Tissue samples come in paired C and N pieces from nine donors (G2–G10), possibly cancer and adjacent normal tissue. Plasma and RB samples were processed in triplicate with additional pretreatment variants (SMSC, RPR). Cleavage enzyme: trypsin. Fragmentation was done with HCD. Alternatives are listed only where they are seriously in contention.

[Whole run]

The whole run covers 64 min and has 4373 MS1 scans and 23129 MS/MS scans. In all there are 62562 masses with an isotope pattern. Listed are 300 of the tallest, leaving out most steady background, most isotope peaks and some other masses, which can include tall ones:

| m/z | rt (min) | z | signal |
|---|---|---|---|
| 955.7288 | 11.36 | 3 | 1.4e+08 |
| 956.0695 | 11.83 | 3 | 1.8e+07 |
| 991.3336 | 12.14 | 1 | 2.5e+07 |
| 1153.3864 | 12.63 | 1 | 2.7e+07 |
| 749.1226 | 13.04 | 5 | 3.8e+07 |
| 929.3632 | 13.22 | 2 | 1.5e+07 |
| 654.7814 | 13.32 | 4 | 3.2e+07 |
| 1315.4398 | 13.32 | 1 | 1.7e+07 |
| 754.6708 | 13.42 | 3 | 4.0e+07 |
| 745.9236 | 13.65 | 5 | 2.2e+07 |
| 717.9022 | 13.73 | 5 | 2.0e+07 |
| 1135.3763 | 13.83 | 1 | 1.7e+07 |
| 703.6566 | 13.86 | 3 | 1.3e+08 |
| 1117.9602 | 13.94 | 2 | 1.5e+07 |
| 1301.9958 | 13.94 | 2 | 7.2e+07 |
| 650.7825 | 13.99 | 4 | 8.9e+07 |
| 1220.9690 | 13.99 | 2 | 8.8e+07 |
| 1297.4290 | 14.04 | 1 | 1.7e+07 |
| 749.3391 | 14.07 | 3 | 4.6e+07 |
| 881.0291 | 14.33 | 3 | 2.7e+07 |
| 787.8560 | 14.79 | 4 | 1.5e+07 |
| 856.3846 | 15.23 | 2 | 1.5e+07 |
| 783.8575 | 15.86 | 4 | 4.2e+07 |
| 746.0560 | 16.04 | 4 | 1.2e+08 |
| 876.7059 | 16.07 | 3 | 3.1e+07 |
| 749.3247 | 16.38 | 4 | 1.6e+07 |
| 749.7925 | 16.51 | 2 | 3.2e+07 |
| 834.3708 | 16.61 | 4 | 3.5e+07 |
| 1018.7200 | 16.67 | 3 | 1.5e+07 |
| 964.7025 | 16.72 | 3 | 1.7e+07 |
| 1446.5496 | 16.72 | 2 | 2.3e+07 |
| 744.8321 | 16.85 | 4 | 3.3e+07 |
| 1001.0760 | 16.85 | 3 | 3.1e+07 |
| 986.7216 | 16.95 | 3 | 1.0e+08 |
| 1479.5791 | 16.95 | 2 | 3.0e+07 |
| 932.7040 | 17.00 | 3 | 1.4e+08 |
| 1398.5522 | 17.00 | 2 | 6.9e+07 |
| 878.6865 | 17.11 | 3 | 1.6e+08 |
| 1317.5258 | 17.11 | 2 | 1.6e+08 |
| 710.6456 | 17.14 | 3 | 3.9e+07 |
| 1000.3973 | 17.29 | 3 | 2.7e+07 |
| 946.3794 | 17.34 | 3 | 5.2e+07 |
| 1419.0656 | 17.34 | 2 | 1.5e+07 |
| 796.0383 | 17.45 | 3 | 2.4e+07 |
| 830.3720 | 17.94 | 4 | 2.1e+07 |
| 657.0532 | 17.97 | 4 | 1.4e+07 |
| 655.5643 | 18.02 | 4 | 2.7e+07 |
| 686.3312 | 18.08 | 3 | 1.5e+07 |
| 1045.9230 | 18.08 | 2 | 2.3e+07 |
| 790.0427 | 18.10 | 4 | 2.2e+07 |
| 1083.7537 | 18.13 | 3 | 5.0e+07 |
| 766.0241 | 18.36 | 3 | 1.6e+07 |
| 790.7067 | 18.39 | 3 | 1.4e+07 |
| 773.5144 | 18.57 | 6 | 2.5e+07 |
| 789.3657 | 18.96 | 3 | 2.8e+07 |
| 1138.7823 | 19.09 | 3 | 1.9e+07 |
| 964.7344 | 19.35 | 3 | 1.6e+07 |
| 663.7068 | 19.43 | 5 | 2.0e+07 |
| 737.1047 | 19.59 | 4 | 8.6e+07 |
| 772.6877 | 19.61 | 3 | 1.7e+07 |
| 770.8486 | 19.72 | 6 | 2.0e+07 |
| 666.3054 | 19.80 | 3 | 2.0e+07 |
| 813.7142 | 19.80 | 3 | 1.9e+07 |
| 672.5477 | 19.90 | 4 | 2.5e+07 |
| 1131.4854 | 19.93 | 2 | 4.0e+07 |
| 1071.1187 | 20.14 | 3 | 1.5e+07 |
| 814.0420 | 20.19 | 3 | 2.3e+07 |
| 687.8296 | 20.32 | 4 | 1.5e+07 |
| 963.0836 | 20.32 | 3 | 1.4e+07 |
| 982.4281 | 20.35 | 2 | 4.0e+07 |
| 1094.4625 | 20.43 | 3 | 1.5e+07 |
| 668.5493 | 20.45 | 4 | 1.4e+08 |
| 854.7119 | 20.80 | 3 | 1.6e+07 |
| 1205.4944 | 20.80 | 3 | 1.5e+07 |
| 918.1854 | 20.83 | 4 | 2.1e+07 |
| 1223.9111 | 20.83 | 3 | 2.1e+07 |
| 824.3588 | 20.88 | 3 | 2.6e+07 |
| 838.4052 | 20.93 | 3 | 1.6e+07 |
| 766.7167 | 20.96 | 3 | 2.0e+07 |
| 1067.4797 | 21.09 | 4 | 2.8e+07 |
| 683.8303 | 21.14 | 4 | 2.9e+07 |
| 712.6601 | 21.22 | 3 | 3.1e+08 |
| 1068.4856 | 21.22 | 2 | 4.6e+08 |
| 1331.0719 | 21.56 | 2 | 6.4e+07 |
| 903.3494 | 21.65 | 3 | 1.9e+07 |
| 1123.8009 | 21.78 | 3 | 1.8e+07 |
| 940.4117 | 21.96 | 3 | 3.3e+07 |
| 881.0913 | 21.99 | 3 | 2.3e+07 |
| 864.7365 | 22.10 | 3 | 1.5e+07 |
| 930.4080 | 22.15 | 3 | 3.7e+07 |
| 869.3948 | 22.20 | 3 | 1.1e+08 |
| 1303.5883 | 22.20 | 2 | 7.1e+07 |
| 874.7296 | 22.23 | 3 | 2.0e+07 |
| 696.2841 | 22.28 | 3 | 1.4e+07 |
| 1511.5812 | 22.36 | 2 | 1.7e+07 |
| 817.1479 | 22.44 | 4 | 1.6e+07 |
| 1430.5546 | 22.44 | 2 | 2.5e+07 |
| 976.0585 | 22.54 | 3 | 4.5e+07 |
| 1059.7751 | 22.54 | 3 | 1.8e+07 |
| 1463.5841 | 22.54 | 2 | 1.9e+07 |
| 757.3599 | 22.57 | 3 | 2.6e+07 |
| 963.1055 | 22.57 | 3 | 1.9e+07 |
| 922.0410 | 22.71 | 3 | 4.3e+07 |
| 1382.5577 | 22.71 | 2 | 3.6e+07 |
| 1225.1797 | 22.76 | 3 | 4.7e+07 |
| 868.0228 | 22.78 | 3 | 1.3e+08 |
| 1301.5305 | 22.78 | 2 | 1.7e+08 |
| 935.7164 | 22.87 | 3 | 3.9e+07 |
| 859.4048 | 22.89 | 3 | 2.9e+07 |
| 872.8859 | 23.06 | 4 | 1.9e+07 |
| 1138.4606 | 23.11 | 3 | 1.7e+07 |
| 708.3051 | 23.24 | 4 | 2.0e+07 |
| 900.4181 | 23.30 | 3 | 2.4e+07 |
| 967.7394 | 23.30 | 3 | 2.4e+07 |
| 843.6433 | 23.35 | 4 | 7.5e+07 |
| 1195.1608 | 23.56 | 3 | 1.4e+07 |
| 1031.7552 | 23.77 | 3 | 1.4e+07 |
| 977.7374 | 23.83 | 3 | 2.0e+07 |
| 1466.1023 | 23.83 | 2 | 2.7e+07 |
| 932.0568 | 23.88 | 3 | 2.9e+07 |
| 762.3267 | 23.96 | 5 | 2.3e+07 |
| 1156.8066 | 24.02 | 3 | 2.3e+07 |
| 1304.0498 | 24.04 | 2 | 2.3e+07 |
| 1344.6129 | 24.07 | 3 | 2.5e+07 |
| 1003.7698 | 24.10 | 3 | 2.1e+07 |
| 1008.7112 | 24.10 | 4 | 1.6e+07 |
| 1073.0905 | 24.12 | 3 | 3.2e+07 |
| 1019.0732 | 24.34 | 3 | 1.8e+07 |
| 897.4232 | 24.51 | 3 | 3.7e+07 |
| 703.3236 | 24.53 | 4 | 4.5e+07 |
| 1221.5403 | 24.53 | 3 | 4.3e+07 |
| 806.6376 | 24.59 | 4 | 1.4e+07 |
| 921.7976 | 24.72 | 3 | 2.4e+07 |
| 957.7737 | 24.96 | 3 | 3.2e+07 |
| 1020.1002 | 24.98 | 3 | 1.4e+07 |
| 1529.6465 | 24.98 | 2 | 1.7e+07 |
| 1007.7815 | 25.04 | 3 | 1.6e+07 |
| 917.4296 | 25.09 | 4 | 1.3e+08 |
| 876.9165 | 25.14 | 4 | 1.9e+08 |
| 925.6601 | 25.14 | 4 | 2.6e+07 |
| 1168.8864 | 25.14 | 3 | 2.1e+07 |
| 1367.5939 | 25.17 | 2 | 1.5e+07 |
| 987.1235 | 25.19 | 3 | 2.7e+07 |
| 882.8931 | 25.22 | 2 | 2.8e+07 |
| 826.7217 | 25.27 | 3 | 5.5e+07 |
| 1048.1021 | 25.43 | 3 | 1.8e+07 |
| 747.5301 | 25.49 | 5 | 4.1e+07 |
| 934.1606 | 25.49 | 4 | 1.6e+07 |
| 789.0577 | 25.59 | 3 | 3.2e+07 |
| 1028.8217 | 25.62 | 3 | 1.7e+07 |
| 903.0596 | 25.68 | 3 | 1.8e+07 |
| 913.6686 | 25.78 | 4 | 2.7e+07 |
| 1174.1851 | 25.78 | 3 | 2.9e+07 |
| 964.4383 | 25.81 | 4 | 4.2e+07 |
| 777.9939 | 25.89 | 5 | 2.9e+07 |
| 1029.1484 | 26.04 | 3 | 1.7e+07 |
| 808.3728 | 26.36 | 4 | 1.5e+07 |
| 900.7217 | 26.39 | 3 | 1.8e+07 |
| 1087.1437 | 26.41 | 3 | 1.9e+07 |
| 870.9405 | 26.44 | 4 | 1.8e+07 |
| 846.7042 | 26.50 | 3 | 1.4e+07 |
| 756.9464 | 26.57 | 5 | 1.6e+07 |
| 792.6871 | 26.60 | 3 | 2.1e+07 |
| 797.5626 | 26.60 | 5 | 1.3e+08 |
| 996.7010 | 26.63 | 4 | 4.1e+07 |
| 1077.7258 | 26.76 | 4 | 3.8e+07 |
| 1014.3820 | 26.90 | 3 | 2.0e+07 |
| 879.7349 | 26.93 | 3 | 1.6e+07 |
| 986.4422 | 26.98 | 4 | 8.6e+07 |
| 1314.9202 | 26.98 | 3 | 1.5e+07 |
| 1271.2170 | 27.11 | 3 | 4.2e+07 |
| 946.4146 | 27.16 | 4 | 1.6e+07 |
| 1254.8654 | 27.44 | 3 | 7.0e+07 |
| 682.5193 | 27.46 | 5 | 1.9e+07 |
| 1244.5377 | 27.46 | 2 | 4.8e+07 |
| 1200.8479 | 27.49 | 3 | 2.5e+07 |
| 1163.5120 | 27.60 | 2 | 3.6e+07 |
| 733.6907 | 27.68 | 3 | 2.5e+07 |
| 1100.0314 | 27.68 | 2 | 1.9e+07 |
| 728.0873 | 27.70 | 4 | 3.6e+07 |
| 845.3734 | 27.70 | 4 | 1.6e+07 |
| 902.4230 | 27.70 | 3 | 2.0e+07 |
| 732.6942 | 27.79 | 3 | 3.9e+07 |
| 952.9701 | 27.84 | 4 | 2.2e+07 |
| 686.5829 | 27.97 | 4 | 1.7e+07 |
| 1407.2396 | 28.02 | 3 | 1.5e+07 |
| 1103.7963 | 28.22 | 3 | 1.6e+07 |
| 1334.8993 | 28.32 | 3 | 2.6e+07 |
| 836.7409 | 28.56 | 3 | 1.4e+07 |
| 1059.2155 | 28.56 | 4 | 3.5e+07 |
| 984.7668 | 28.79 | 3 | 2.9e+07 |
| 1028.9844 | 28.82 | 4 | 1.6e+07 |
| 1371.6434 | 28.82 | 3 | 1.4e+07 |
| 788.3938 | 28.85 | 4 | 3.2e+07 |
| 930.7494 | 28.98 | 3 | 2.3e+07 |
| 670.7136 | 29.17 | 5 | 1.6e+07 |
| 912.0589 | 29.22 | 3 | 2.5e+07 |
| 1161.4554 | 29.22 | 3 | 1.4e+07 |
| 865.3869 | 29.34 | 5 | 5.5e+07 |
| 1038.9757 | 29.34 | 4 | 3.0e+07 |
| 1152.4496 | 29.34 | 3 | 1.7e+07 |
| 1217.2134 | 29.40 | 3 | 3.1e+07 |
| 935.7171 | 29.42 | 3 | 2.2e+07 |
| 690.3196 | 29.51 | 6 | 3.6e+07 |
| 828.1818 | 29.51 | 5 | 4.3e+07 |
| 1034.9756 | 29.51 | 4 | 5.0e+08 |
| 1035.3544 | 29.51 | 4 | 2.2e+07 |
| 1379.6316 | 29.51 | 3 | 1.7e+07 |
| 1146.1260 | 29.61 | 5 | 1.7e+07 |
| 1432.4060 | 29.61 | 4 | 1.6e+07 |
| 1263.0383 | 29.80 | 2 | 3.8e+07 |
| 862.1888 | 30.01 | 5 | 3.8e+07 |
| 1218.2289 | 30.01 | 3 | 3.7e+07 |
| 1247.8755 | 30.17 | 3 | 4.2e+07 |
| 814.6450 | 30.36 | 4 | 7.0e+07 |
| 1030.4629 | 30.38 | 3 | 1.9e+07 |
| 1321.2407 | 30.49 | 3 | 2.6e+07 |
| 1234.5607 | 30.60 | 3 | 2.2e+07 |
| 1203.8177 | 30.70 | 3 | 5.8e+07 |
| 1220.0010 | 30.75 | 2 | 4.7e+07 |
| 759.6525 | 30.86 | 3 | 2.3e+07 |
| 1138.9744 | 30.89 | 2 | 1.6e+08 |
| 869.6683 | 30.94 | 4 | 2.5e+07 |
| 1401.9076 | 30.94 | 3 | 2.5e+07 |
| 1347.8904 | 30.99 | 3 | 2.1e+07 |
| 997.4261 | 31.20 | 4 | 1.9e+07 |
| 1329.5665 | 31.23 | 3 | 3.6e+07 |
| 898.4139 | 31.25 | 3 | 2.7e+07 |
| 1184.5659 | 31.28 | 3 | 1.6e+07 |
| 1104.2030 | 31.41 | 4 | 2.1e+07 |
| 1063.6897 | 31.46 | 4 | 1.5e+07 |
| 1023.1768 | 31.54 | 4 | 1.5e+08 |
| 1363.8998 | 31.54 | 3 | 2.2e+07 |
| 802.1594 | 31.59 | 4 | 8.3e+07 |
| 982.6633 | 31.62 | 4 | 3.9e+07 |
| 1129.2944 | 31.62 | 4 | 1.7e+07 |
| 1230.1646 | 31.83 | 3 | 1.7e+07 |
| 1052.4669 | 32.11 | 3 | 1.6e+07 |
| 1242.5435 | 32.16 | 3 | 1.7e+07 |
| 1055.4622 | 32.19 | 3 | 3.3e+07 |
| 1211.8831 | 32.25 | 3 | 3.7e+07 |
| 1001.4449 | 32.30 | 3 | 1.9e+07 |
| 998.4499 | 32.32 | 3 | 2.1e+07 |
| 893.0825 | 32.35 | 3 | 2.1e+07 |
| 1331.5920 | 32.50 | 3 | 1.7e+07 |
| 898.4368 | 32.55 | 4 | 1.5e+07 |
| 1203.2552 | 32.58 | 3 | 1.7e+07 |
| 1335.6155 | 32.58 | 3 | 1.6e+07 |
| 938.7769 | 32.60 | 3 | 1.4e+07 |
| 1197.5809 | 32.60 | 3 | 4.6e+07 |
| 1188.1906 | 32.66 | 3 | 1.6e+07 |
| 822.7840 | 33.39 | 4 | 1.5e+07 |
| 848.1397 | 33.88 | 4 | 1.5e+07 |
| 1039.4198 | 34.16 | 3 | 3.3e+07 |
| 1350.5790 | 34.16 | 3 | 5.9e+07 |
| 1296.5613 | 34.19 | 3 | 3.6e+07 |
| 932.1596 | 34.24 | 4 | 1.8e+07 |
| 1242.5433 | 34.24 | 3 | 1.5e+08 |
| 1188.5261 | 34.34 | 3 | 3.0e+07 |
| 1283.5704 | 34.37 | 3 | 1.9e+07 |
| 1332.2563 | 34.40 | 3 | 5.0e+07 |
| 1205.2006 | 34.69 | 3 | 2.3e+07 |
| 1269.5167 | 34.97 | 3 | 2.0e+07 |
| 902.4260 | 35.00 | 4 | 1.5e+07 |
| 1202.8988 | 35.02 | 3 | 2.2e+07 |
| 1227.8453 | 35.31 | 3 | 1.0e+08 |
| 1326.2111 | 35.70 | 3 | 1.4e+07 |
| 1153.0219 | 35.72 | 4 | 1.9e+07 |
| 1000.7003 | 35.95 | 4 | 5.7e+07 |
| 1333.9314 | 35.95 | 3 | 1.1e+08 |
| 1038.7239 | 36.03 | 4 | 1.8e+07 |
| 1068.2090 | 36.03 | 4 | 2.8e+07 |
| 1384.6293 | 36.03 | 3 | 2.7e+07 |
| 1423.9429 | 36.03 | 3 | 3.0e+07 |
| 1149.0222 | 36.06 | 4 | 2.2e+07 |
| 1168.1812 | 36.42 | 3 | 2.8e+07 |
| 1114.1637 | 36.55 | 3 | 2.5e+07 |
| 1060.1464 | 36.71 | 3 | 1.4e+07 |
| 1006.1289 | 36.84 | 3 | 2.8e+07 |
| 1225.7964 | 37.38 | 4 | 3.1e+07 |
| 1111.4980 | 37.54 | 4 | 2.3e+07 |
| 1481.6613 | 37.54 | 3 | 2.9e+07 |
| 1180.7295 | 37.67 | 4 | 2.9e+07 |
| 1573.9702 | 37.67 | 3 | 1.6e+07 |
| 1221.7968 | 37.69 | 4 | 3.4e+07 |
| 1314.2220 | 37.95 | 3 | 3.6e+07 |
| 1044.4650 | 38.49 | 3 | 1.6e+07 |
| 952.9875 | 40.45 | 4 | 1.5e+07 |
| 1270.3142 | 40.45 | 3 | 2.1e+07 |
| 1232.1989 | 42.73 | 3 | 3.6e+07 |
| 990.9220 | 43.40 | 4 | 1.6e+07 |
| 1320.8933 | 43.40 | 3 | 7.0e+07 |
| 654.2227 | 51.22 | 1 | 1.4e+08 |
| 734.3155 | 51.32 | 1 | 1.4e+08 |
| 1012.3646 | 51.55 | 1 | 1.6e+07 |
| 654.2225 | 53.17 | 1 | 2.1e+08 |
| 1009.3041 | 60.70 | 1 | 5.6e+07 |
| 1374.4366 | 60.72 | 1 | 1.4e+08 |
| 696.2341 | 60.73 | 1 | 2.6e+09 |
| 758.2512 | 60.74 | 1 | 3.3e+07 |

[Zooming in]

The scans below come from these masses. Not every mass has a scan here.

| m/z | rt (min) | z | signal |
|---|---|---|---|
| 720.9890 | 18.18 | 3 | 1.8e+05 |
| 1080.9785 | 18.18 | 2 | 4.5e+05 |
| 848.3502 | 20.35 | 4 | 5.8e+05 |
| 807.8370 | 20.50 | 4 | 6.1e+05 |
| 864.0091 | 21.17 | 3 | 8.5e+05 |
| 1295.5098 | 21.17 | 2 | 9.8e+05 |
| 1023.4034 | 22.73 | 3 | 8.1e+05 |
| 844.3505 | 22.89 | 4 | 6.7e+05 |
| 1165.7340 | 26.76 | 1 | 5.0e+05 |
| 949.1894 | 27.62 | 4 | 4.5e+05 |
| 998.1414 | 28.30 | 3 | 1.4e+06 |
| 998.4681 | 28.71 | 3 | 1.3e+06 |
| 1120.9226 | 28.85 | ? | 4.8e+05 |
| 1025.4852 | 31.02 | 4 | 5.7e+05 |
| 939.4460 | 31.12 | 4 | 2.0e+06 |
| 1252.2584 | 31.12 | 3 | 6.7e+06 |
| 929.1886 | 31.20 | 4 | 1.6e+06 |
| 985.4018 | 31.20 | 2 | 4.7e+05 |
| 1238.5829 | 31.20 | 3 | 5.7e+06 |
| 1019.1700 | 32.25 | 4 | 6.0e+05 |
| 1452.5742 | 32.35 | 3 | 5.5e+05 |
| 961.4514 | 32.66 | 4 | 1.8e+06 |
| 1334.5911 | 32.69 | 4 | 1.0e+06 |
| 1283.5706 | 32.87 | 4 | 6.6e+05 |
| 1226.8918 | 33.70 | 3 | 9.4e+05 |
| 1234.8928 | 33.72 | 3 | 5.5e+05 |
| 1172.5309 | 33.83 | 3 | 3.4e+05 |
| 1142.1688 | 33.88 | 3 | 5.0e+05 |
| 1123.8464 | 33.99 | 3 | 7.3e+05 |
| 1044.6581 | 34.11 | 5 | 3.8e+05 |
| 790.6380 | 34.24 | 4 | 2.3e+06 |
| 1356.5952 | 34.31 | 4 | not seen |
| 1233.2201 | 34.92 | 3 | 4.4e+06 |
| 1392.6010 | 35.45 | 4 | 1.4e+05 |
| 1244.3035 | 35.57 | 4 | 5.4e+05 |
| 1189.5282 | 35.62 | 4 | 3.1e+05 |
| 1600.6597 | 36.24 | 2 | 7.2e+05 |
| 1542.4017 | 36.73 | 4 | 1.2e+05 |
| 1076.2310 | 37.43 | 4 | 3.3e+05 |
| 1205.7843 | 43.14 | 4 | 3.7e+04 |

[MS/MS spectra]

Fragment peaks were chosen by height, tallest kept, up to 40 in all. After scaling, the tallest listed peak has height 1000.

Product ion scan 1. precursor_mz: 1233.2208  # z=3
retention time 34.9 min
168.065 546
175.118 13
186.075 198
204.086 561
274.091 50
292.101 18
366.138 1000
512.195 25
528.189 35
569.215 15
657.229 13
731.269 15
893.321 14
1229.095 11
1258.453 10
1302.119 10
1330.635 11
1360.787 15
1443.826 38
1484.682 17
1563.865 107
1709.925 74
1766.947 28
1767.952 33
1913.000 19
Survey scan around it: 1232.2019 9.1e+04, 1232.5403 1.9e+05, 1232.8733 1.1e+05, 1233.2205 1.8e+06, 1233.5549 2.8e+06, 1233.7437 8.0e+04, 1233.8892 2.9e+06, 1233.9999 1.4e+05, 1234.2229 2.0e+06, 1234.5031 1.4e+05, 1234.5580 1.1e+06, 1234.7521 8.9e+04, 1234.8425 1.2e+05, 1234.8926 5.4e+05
Hits: unknown

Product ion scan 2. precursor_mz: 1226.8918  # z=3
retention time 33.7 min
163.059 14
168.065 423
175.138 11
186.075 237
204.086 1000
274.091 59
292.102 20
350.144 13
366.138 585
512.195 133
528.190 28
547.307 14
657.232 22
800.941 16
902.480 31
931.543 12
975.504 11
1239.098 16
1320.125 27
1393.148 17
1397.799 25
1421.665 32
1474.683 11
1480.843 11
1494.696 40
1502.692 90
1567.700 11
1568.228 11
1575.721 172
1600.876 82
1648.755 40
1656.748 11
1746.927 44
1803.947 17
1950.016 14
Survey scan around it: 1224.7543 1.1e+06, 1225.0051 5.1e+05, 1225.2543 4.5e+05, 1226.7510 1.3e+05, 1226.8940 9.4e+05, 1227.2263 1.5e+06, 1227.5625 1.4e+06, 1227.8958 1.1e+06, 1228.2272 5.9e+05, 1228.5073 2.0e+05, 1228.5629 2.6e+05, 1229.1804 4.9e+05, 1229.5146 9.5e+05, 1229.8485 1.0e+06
Hits: none found

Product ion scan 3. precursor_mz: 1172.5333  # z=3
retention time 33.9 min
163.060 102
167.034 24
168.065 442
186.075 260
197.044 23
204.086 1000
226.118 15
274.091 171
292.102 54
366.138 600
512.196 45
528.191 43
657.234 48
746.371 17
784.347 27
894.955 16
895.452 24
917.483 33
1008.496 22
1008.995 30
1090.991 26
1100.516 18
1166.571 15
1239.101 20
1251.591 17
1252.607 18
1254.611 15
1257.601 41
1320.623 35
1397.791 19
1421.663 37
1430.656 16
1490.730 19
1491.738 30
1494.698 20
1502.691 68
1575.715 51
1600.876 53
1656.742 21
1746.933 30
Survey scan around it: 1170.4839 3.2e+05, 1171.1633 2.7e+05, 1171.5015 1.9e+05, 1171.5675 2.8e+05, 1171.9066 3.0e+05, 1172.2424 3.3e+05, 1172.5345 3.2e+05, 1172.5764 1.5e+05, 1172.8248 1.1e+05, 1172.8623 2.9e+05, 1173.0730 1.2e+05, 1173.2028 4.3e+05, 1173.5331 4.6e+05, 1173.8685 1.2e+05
Hits: unassigned

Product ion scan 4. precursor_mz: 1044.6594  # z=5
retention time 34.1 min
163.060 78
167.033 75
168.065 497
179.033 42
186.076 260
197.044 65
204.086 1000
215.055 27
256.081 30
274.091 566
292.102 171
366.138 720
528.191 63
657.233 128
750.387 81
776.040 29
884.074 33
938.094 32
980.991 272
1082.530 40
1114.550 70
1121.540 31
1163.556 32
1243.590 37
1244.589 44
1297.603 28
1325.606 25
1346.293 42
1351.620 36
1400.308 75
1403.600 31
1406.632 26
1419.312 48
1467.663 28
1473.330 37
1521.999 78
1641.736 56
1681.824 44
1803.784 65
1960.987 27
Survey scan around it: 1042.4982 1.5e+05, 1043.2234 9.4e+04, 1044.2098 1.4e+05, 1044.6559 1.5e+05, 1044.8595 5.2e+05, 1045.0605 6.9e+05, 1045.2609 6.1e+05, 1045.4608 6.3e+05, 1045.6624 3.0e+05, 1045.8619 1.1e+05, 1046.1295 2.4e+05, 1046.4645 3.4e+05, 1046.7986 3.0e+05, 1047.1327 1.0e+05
Hits: unknown

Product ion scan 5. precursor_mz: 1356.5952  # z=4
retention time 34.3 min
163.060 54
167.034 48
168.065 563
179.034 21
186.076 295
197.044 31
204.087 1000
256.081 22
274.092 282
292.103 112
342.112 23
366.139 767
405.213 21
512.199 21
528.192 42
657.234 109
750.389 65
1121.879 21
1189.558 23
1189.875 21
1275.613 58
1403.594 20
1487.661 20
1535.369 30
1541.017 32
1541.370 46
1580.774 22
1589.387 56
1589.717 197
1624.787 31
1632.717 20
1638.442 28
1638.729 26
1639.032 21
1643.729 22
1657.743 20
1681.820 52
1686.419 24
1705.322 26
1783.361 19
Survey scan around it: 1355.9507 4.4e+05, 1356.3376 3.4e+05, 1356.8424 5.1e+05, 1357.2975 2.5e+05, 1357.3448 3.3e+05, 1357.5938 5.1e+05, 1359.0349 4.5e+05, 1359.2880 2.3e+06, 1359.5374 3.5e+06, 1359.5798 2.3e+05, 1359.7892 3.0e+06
Hits: no peptide assigned

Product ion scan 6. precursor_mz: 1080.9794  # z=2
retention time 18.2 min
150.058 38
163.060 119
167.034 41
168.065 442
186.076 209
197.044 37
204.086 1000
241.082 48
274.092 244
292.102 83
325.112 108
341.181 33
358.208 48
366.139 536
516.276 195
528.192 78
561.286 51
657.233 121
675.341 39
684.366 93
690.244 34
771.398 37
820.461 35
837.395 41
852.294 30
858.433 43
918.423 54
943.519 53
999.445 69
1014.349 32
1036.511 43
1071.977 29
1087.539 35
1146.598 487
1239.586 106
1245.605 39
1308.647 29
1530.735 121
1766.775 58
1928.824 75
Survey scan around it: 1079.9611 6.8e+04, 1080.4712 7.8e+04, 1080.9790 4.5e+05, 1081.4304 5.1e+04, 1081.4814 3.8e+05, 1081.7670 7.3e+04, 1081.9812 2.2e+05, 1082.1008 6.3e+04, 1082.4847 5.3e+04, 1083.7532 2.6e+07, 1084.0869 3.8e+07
Hits:
* EEEDQPSTSATQSSPAPGQSK: 0.90
Explained peaks:
b2-H2O: 241.082
y5: 516.276
y7: 684.366
y8: 771.398
y9: 858.433
precursor-H2O++: 1071.977
y11: 1087.539
y13: 1245.605
y16: 1530.735

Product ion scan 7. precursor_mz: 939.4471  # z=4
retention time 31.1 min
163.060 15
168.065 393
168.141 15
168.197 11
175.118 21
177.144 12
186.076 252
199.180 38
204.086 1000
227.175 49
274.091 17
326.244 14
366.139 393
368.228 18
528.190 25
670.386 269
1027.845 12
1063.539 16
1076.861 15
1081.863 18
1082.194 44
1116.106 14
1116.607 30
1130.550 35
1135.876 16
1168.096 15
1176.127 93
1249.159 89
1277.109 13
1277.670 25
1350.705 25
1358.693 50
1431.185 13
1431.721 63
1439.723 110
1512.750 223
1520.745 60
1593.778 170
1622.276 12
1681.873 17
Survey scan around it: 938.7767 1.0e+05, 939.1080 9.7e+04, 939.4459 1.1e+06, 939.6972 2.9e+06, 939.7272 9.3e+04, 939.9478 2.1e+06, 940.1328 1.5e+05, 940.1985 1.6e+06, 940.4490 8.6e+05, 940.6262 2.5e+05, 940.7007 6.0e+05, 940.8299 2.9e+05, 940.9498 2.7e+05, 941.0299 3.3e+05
Hits:
* IIVPLNNREN(HexNAc4Hex4Fuc1)ISDPTSPLR: 0.90
Explained peaks:
HexNAc-2H2O: 168.065
y1: 175.118
HexNAc-H2O: 186.076
a2: 199.180
HexNAc: 204.086
b2: 227.175
b3: 326.244
HexHexNAc: 366.139
y3-NH3: 368.228
Hex2HexNAc: 528.190
y6: 670.386
Y1++: 1176.127
Y1+Fuc++: 1249.159
Y2++: 1277.670
Y2+Fuc++: 1350.705
Y3++: 1358.693
Y4++: 1439.723
Y5++: 1520.745

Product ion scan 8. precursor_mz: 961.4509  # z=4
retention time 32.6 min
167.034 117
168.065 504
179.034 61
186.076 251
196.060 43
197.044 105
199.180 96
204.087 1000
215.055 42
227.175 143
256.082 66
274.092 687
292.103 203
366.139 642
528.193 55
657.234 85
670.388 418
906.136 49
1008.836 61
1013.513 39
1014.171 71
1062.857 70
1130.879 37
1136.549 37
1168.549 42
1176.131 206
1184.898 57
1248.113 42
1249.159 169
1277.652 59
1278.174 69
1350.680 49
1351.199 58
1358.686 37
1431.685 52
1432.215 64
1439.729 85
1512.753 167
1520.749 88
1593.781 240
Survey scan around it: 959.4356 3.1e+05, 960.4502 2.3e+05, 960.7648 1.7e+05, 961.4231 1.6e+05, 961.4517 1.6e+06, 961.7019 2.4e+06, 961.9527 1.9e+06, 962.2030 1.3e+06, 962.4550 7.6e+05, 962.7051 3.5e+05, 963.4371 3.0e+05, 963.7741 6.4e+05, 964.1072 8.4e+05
Hits: no peptide assigned

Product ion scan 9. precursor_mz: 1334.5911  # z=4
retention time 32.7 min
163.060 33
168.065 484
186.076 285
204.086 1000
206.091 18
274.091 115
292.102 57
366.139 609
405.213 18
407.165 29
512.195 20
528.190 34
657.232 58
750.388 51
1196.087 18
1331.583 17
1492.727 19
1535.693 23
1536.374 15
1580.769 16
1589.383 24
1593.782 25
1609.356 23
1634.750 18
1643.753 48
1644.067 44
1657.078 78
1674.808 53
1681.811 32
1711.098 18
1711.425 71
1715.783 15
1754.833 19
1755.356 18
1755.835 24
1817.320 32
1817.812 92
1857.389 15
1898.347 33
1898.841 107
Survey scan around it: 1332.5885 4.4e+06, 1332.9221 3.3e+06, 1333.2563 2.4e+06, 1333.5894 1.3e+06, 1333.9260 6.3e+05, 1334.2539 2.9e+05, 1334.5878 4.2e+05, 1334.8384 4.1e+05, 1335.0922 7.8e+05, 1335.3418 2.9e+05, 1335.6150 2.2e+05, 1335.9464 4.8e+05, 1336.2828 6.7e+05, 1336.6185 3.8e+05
Hits: no peptide assigned

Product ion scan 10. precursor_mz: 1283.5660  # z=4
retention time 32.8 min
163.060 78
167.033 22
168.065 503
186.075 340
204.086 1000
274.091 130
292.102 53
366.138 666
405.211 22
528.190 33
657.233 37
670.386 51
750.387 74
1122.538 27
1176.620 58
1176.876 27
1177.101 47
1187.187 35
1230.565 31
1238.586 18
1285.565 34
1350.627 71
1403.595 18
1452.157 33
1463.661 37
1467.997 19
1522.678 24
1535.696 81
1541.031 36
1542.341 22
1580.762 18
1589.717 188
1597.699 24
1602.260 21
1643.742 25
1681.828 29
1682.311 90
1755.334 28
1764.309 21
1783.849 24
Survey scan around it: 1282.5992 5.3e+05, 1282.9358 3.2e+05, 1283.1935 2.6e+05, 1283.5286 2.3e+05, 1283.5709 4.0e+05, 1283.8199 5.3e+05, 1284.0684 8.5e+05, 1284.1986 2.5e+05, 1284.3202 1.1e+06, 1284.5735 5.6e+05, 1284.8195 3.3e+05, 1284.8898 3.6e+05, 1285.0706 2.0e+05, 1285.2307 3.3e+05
Hits: unidentified

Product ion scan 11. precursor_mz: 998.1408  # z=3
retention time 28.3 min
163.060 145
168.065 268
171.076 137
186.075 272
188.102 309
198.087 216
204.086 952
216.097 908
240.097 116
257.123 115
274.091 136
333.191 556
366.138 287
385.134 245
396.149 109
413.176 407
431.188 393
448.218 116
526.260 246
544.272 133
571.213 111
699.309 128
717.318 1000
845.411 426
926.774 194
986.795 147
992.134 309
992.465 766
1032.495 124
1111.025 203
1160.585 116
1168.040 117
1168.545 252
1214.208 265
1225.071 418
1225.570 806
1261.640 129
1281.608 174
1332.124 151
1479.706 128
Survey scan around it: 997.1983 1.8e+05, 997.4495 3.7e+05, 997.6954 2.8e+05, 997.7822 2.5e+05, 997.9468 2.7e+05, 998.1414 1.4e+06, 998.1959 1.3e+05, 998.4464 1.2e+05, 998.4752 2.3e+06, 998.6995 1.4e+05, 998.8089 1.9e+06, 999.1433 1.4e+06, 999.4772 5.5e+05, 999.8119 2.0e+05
Hits:
* NTNTINNGTQQQAQSMTTTIKPGDDWK: 0.99
Explained peaks:
a2: 188.102
b2-H2O: 198.087
b2: 216.097
internal QQ: 257.123
y2: 333.191
internal PGDD: 385.134
b4-H2O: 413.176
b4: 431.188
y3: 448.218
b5-H2O: 526.260
b5: 544.272
internal PGDDW: 571.213
y6-H2O: 699.309
y6: 717.318
y7: 845.411
precursor-H2O+++: 992.134
precursor-NH3+++: 992.465
y20++: 1111.025
y10: 1160.585
y21++: 1168.040
y21++ iso1: 1168.545
y22++: 1225.071
y22++ iso1: 1225.570
y11: 1261.640
y23++: 1281.608
y24++: 1332.124
y13: 1479.706

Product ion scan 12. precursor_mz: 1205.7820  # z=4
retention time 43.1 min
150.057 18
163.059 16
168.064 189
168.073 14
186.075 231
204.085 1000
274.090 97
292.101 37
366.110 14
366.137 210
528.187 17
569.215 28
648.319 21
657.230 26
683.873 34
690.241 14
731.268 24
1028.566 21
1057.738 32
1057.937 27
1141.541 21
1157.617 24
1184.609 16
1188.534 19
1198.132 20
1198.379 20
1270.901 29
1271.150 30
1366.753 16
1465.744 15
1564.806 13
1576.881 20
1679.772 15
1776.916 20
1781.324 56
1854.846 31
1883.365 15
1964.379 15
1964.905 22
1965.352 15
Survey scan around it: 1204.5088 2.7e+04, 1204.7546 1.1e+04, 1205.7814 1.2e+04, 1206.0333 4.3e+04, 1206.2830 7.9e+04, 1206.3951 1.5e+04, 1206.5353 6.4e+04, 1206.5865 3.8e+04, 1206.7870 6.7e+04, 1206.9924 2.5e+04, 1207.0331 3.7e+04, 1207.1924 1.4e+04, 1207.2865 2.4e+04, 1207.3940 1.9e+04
Hits: no peptide assigned

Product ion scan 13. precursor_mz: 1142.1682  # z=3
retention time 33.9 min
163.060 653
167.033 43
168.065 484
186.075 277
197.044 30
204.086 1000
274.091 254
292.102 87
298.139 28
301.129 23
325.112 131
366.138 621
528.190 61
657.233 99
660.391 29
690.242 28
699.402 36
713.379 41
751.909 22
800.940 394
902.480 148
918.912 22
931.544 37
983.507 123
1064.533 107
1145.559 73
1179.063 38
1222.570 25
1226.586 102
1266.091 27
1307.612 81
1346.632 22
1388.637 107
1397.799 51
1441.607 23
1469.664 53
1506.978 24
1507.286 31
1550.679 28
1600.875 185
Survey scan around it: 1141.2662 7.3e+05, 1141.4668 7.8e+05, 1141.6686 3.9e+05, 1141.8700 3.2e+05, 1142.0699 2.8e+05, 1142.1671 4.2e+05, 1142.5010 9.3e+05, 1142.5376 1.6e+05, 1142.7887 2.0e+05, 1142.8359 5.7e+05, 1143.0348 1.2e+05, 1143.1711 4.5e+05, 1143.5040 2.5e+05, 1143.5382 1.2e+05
Hits: no confident match

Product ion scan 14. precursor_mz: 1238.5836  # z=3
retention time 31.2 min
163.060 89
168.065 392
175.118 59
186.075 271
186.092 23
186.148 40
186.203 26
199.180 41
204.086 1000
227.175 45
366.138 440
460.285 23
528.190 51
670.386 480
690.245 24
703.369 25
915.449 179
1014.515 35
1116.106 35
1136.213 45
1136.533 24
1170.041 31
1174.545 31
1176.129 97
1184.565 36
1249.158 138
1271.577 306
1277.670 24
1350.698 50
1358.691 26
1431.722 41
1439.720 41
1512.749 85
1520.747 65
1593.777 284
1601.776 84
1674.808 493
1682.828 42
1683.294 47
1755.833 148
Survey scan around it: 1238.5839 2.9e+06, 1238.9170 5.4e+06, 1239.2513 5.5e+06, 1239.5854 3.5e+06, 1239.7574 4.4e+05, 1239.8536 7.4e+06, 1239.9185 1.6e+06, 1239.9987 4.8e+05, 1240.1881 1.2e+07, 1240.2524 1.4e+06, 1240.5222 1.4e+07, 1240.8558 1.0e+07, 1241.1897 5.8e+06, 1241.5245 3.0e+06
Hits: no peptide assigned

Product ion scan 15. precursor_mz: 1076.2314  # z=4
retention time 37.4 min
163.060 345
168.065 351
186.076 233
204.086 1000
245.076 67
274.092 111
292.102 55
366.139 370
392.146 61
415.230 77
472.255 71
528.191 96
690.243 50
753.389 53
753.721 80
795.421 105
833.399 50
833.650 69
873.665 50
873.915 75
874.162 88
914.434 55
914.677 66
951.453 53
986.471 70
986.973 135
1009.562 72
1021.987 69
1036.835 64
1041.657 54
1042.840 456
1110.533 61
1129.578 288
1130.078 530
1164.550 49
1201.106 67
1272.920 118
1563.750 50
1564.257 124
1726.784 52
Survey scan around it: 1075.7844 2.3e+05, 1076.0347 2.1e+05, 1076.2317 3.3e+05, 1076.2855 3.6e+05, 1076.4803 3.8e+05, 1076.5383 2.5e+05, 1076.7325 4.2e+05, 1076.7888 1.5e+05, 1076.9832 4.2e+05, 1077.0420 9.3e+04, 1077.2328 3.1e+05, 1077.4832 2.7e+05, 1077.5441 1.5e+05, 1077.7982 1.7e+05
Hits: no reliable match

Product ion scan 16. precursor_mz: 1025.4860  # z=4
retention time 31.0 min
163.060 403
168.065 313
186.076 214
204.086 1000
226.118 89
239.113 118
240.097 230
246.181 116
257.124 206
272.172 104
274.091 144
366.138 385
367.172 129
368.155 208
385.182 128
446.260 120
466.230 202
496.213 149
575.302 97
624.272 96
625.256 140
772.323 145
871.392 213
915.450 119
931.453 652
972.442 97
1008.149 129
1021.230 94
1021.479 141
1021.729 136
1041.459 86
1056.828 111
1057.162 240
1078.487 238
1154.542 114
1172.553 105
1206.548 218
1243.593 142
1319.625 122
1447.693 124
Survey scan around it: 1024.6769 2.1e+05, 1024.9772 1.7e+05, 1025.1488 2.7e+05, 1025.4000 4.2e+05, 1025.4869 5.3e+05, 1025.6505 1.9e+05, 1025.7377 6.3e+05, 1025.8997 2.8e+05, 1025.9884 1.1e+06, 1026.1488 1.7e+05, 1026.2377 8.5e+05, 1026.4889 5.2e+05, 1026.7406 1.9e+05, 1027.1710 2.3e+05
Hits:
* TQHEEFVTSLAQQQQQQQQQQQQLQM(ox)PQMEAEVK: 0.90
Explained peaks:
internal PQ: 226.118
b4-NH3++: 240.097
y2: 246.181
internal QQ: 257.124
b3: 367.172
internal QQQ: 385.182
y4: 446.260
y8++: 466.230
b4: 496.213
y5: 575.302
b5: 625.256
b6: 772.323
b7: 871.392
y8: 931.453
b8: 972.442
precursor-NH3++++: 1021.230
precursor-NH3++++ iso1: 1021.479
precursor-NH3++++ iso2: 1021.729
b9-H2O: 1041.459
y9: 1078.487
b10-H2O: 1154.542
b10: 1172.553
y10: 1206.548
b11: 1243.593
y11: 1319.625
y12: 1447.693

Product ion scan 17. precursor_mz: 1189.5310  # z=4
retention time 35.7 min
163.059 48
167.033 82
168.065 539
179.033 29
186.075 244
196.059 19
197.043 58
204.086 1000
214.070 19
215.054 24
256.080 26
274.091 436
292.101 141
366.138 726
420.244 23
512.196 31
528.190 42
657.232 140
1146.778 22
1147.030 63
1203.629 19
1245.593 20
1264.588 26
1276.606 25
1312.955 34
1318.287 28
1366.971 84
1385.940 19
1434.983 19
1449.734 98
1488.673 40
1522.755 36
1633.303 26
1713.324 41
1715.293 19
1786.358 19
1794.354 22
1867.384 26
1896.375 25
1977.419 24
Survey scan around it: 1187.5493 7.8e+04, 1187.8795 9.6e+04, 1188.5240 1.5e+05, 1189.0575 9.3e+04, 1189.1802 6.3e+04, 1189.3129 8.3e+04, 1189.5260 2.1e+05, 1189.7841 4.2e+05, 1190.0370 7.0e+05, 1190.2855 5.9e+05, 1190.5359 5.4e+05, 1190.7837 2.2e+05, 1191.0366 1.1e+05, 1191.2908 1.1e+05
Hits: unknown

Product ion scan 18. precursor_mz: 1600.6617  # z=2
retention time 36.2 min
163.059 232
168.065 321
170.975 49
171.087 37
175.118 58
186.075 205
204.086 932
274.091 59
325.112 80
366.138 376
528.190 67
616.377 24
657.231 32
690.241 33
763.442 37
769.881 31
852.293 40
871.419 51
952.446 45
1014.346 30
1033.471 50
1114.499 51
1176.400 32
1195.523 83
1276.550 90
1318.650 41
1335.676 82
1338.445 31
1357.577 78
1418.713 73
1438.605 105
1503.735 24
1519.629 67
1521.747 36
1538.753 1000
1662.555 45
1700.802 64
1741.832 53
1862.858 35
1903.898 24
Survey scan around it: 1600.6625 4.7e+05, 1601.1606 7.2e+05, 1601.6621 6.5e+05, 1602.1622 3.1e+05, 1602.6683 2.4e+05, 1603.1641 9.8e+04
Hits:
* ANNSWFQSILR carrying about 1865 Da of N-glycan of unsettled composition: 0.90
Explained peaks:
HexNAc-2H2O: 168.065
y1: 175.118
HexNAc-H2O: 186.075
HexNAc: 204.086
HexHexNAc: 366.138
Hex2HexNAc: 528.190
y5: 616.377
y6: 763.442
Y1++: 769.881
Y2++: 871.419
Y3++: 952.446
Y4++: 1033.471
Y5++: 1114.499
Y0: 1335.676
Y1: 1538.753
Y2: 1741.832
Y3: 1903.898

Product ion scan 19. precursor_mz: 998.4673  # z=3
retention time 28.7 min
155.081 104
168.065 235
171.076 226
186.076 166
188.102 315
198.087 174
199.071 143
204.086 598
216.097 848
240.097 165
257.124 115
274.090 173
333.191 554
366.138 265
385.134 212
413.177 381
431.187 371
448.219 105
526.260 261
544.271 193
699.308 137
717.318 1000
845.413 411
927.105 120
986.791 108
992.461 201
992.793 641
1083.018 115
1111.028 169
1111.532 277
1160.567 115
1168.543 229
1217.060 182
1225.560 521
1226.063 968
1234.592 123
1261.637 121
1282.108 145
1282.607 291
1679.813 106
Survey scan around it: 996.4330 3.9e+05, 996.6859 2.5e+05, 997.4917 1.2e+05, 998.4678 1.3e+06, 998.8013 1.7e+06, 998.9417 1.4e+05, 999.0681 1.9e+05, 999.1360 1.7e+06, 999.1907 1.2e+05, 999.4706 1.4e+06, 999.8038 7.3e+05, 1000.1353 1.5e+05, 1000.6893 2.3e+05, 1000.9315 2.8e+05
Relative to scan 11, the neutral mass is about 0.98 Da heavier. Recurring here: that scan's b4, b5, y2, y3, y6, y7, y11 and y20++. Shifted by that mass, divided by the ion's charge: scan 11's y21++ to 1168.543, y22++ to 1225.560, y23++ to 1282.108.
Hits:
* NTNTINN(deam)GTQQQAQSMTTTIKPGDDWK: 0.80
* another sequence or form: 0.20
Explained peaks:
internal PG: 155.081
a2: 188.102
b2-H2O: 198.087
b2-NH3: 199.071
b2: 216.097
internal QQ: 257.124
y2: 333.191
internal PGDD: 385.134
b4-H2O: 413.177
b4: 431.187
y3: 448.219
b5-H2O: 526.260
b5: 544.271
y6-H2O: 699.308
y6: 717.318
y7: 845.413
precursor-H2O+++: 992.461
precursor-NH3+++: 992.793
y20++: 1111.028
y20++ iso1: 1111.532
y21++: 1168.543
y22-NH3++: 1217.060
y22++: 1225.560
y22++ iso1: 1226.063
y11: 1261.637
y23++: 1282.108
y23++ iso1: 1282.607

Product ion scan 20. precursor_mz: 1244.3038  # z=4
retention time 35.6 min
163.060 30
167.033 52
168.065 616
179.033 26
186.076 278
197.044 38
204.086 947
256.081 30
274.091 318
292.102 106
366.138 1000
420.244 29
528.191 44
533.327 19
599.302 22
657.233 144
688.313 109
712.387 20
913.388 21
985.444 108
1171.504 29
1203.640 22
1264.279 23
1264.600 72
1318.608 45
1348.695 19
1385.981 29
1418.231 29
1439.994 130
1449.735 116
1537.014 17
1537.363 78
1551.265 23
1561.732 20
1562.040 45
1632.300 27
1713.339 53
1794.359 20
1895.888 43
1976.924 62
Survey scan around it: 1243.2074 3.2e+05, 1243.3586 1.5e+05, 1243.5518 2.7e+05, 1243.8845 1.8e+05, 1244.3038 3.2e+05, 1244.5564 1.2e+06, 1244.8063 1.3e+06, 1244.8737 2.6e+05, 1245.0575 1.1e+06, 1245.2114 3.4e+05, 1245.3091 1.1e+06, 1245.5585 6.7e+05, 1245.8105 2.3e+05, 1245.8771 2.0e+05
Hits: unidentified

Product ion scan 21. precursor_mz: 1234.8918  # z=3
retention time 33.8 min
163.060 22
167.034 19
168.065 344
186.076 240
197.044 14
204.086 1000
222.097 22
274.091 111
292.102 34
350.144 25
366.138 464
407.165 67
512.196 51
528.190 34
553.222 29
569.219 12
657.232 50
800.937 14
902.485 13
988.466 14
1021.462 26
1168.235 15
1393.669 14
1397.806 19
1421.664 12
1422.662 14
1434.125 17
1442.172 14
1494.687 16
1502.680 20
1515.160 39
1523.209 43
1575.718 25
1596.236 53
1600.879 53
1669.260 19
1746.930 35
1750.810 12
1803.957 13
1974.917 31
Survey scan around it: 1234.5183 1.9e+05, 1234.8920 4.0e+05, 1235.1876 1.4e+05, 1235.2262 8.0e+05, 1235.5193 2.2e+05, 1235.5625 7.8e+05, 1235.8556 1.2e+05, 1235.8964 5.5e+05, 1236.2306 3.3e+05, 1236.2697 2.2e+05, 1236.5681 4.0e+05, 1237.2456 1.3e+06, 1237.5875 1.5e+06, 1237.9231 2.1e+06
Hits: unknown

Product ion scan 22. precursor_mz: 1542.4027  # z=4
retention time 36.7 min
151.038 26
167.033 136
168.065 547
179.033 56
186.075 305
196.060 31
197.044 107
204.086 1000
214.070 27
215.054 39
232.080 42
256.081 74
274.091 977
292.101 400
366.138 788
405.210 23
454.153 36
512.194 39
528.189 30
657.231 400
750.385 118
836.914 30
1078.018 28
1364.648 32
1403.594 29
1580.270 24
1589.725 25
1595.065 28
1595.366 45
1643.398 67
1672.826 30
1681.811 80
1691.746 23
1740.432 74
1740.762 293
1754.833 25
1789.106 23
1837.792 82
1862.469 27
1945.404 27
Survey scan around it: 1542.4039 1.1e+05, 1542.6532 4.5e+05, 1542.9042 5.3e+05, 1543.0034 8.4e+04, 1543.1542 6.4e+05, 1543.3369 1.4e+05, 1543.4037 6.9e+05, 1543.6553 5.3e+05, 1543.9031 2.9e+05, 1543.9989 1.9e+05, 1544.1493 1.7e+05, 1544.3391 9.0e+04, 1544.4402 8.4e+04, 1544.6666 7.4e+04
Hits: no reliable match

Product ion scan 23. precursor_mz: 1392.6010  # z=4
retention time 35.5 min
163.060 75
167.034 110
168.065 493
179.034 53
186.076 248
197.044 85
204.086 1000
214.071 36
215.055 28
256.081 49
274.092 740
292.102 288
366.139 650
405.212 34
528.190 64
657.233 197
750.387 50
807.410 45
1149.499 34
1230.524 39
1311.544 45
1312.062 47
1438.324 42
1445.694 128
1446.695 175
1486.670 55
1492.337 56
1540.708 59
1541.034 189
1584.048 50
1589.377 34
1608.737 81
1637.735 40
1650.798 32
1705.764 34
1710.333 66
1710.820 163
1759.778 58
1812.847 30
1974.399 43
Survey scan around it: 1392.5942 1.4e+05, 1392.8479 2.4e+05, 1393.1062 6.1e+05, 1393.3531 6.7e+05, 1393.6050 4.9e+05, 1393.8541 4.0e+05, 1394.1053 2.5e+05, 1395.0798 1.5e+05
Hits: unknown

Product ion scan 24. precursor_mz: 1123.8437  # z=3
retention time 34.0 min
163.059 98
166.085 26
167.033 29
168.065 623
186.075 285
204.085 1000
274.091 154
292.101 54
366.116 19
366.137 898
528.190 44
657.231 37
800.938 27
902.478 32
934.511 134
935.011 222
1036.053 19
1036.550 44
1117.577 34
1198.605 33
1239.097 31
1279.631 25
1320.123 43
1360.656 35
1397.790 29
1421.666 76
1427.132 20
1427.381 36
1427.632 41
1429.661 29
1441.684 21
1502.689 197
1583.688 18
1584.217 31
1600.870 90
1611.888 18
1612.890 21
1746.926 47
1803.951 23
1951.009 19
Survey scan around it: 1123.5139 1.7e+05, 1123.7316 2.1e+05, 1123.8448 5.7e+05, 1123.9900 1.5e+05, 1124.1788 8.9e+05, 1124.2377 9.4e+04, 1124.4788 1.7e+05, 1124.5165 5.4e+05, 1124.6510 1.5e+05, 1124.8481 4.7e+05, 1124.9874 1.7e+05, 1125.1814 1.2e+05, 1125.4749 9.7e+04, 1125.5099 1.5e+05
Hits: no reliable match

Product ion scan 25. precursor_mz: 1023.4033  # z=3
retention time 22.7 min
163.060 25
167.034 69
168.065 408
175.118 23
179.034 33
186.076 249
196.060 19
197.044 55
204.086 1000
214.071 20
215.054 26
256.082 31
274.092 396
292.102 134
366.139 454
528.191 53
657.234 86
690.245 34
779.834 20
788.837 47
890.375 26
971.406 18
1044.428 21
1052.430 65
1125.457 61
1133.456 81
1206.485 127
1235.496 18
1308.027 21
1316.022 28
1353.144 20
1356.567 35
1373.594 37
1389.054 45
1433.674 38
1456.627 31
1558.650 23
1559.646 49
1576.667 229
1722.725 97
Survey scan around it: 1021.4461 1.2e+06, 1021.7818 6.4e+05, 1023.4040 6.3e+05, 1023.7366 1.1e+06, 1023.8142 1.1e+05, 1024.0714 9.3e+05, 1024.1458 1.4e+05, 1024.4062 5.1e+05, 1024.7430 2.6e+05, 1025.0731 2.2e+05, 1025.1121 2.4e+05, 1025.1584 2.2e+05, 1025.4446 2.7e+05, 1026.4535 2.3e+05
Hits: none found

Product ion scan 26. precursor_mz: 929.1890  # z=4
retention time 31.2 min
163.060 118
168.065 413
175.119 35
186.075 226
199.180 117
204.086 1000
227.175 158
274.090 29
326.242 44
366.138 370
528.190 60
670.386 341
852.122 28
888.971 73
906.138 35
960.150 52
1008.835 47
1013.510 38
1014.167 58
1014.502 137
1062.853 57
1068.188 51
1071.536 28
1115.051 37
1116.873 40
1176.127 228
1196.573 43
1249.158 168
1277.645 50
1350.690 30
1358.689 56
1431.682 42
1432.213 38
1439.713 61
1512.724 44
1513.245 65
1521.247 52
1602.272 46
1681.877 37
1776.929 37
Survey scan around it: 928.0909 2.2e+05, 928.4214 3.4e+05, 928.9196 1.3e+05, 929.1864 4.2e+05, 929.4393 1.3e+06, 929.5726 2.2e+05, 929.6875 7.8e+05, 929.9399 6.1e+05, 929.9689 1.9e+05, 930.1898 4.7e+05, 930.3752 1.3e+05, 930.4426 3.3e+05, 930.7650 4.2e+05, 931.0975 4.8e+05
Hits:
* IIVPLNNRENISDPTSPLR plus an N-glycan near 1566 Da; its composition is open: 0.90
Explained peaks:
HexNAc-2H2O: 168.065
y1: 175.119
HexNAc-H2O: 186.075
a2: 199.180
HexNAc: 204.086
b2: 227.175
b3: 326.242
HexHexNAc: 366.138
Hex2HexNAc: 528.190
y6: 670.386
Y2+++: 852.122
Y3+++: 906.138
Y4+++: 960.150
Y5+++: 1014.167
Y5+++ iso1: 1014.502
Y1++: 1176.127
Y1+Fuc++: 1249.158
Y2+Fuc++: 1350.690
Y3++: 1358.689
Y4++: 1439.713

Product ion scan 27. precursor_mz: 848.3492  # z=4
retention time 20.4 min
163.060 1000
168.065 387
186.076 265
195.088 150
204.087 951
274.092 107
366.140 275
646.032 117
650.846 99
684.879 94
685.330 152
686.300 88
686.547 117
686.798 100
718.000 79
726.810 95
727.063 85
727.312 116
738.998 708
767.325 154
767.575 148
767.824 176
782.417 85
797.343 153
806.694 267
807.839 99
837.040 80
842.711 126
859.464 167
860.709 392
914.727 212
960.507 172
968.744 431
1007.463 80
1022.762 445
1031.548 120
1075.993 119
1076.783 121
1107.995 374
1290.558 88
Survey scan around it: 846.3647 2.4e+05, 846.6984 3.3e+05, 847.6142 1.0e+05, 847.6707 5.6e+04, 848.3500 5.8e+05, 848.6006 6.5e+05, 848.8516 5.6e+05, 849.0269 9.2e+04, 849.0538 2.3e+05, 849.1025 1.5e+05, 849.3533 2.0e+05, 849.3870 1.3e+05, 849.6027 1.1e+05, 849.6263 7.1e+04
Hits: none found

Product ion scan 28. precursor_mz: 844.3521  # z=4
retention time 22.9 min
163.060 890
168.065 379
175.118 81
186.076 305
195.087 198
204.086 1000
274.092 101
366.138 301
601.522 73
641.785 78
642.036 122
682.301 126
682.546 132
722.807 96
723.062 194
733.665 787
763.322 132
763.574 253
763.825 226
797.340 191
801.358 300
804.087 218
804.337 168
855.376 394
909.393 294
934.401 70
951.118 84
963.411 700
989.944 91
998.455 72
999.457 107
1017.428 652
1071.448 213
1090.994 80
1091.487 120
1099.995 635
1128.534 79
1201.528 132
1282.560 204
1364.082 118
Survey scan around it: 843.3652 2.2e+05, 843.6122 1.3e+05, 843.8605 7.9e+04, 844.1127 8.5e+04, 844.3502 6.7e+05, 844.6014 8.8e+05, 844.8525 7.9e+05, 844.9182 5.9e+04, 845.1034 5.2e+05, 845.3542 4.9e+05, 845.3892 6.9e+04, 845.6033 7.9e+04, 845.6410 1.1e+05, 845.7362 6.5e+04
Hits:
* HGLESASDHHGNFSITMR with an N-glycan of about 1378 Da, composition not settled: 0.90
Explained peaks:
HexNAc-2H2O: 168.065
y1: 175.118
HexNAc-H2O: 186.076
b2: 195.087
HexNAc: 204.086
HexHexNAc: 366.138
Y3++++: 641.785
Y3++++ iso1: 642.036
Y4++++: 682.301
Y4++++ iso1: 682.546
Y5++++: 722.807
Y5++++ iso1: 723.062
Y1+++: 733.665
b8: 797.340
Y2+++: 801.358
Y3+++: 855.376
Y4+++: 909.393
b9: 934.401
Y5+++: 963.411
Y0++: 998.455
b10: 1071.448
Y1++: 1099.995
Y2++: 1201.528
Y3++: 1282.560

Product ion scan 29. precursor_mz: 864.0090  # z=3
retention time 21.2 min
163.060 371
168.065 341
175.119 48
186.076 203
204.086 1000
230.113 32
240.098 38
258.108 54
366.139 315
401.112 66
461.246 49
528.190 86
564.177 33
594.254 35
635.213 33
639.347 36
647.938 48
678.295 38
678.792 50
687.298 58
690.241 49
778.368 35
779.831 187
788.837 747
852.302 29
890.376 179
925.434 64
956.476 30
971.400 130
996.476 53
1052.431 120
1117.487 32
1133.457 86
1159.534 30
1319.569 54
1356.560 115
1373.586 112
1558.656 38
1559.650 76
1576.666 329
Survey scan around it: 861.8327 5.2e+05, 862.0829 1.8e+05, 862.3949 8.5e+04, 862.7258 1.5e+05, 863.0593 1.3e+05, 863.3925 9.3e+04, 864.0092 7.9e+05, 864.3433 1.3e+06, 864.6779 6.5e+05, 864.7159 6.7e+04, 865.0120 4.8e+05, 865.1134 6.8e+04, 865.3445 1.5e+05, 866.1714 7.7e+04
Hits:
* QEC(cam)YAFN(HexNAc2Hex5)GTQR: 0.90
Explained peaks:
HexNAc-2H2O: 168.065
y1: 175.119
HexNAc-H2O: 186.076
HexNAc: 204.086
a2: 230.113
b2-H2O: 240.098
b2: 258.108
HexHexNAc: 366.139
b3-NH3: 401.112
y4: 461.246
Hex2HexNAc: 528.190
b4-NH3: 564.177
b5-NH3: 635.213
Y3+++: 647.938
Y0++: 687.298
Y1++: 788.837
Y2++: 890.376
y8: 956.476
Y3++: 971.400
Y4++: 1052.431
Y5++: 1133.457
Y0: 1373.586
Y1: 1576.666

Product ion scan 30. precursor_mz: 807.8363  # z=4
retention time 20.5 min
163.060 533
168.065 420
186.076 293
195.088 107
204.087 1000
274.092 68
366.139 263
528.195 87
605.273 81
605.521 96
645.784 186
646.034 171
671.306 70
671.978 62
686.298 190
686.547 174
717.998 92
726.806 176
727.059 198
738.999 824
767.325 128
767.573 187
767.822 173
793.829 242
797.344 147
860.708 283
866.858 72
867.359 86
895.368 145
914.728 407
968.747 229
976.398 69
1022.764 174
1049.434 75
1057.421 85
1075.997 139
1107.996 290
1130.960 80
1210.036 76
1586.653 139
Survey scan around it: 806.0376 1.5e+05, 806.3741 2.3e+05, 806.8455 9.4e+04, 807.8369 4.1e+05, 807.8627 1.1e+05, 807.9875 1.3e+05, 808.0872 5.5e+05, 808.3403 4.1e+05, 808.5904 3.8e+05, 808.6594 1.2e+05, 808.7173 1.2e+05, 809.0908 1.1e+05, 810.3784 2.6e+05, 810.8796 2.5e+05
Hits: unidentified

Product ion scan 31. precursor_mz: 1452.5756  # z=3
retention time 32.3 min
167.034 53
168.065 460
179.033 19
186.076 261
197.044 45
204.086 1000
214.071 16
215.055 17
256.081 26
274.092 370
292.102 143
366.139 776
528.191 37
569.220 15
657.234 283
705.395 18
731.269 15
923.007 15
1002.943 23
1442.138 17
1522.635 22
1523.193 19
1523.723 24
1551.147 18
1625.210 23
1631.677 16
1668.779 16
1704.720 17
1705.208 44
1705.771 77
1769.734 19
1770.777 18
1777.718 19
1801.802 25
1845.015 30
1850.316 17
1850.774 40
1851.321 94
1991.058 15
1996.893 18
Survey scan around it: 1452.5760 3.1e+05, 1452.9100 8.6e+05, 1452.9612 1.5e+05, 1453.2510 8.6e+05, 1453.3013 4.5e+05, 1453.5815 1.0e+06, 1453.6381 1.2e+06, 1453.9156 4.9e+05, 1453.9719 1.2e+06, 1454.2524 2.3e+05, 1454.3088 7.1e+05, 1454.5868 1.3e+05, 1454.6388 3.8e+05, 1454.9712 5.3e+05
Hits: no peptide assigned

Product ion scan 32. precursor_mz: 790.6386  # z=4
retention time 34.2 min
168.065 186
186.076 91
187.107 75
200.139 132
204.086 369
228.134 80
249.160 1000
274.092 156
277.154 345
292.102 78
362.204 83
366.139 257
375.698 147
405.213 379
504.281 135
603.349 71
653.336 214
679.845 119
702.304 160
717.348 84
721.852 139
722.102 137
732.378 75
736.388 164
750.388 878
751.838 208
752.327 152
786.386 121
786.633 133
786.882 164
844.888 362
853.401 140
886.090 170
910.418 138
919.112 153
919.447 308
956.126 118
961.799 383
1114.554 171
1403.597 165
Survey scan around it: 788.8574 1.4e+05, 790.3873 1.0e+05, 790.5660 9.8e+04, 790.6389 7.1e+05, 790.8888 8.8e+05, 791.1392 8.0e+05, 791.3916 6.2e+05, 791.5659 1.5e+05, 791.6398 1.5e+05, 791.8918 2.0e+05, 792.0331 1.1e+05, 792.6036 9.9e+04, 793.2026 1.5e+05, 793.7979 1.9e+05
Hits:
* YIQVVYLHNNNISVVGSSDFC(cam)PPGHNTK: 0.90
Explained peaks:
internal SV: 187.107
internal QV-CO: 200.139
internal QV: 228.134
a2: 249.160
b2: 277.154
y3: 362.204
y7++: 375.698
b3: 405.213
b4: 504.281
b5: 603.349
y6: 653.336
b11++: 679.845
y13++: 702.304
y7-H2O: 732.378
b12++: 736.388
y7: 750.388
y14++: 751.838
precursor-NH3++++: 786.386
precursor-NH3++++ iso1: 786.633
precursor-NH3++++ iso2: 786.882
y16++: 844.888
y24+++: 886.090
y8: 910.418
y25+++: 919.112
y25+++ iso1: 919.447
y26+++: 961.799
y13: 1403.597

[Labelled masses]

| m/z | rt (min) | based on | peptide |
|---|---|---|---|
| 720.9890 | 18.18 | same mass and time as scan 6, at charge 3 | EEEDQPSTSATQSSPAPGQSK |
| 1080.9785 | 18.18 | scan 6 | EEEDQPSTSATQSSPAPGQSK |
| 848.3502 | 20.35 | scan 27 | unlabelled |
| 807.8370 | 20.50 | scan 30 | unlabelled |
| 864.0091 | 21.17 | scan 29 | QEC(cam)YAFN(HexNAc2Hex5)GTQR |
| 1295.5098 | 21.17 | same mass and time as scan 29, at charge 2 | QEC(cam)YAFN(HexNAc2Hex5)GTQR |
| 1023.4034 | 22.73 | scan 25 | unlabelled |
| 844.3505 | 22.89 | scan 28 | HGLESASDHHGNFSITMR with an N-glycan of about 1378 Da, composition not settled |
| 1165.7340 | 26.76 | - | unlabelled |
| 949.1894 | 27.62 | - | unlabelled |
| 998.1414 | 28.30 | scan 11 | NTNTINNGTQQQAQSMTTTIKPGDDWK |
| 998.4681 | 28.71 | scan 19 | NTNTINN(deam)GTQQQAQSMTTTIKPGDDWK (uncertain) |
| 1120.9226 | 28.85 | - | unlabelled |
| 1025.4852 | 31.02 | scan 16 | TQHEEFVTSLAQQQQQQQQQQQQLQM(ox)PQMEAEVK |
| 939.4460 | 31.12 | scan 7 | IIVPLNNREN(HexNAc4Hex4Fuc1)ISDPTSPLR |
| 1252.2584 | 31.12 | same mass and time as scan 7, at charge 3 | IIVPLNNREN(HexNAc4Hex4Fuc1)ISDPTSPLR |
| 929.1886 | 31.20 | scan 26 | IIVPLNNRENISDPTSPLR with an N-glycan of about 1566 Da, composition not settled |
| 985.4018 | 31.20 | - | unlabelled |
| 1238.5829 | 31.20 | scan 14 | unlabelled |
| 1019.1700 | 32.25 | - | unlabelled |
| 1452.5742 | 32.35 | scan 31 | unlabelled |
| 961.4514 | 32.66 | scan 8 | unlabelled |
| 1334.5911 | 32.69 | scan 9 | unlabelled |
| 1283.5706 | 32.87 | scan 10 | unlabelled |
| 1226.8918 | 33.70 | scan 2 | unlabelled |
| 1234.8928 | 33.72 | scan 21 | unlabelled |
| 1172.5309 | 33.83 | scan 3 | unlabelled |
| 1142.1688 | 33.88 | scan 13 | unlabelled |
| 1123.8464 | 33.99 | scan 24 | unlabelled |
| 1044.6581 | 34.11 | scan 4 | unlabelled |
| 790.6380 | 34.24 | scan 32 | YIQVVYLHNNNISVVGSSDFC(cam)PPGHNTK |
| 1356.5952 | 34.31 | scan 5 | unlabelled |
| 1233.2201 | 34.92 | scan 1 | unlabelled |
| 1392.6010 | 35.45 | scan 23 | unlabelled |
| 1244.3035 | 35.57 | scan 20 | unlabelled |
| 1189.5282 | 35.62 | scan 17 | unlabelled |
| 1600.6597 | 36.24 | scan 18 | ANNSWFQSILR plus an N-glycan near 1865 Da; its composition is open |
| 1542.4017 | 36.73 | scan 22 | unlabelled |
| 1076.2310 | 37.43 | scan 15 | unlabelled |
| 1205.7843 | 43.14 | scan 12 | unlabelled |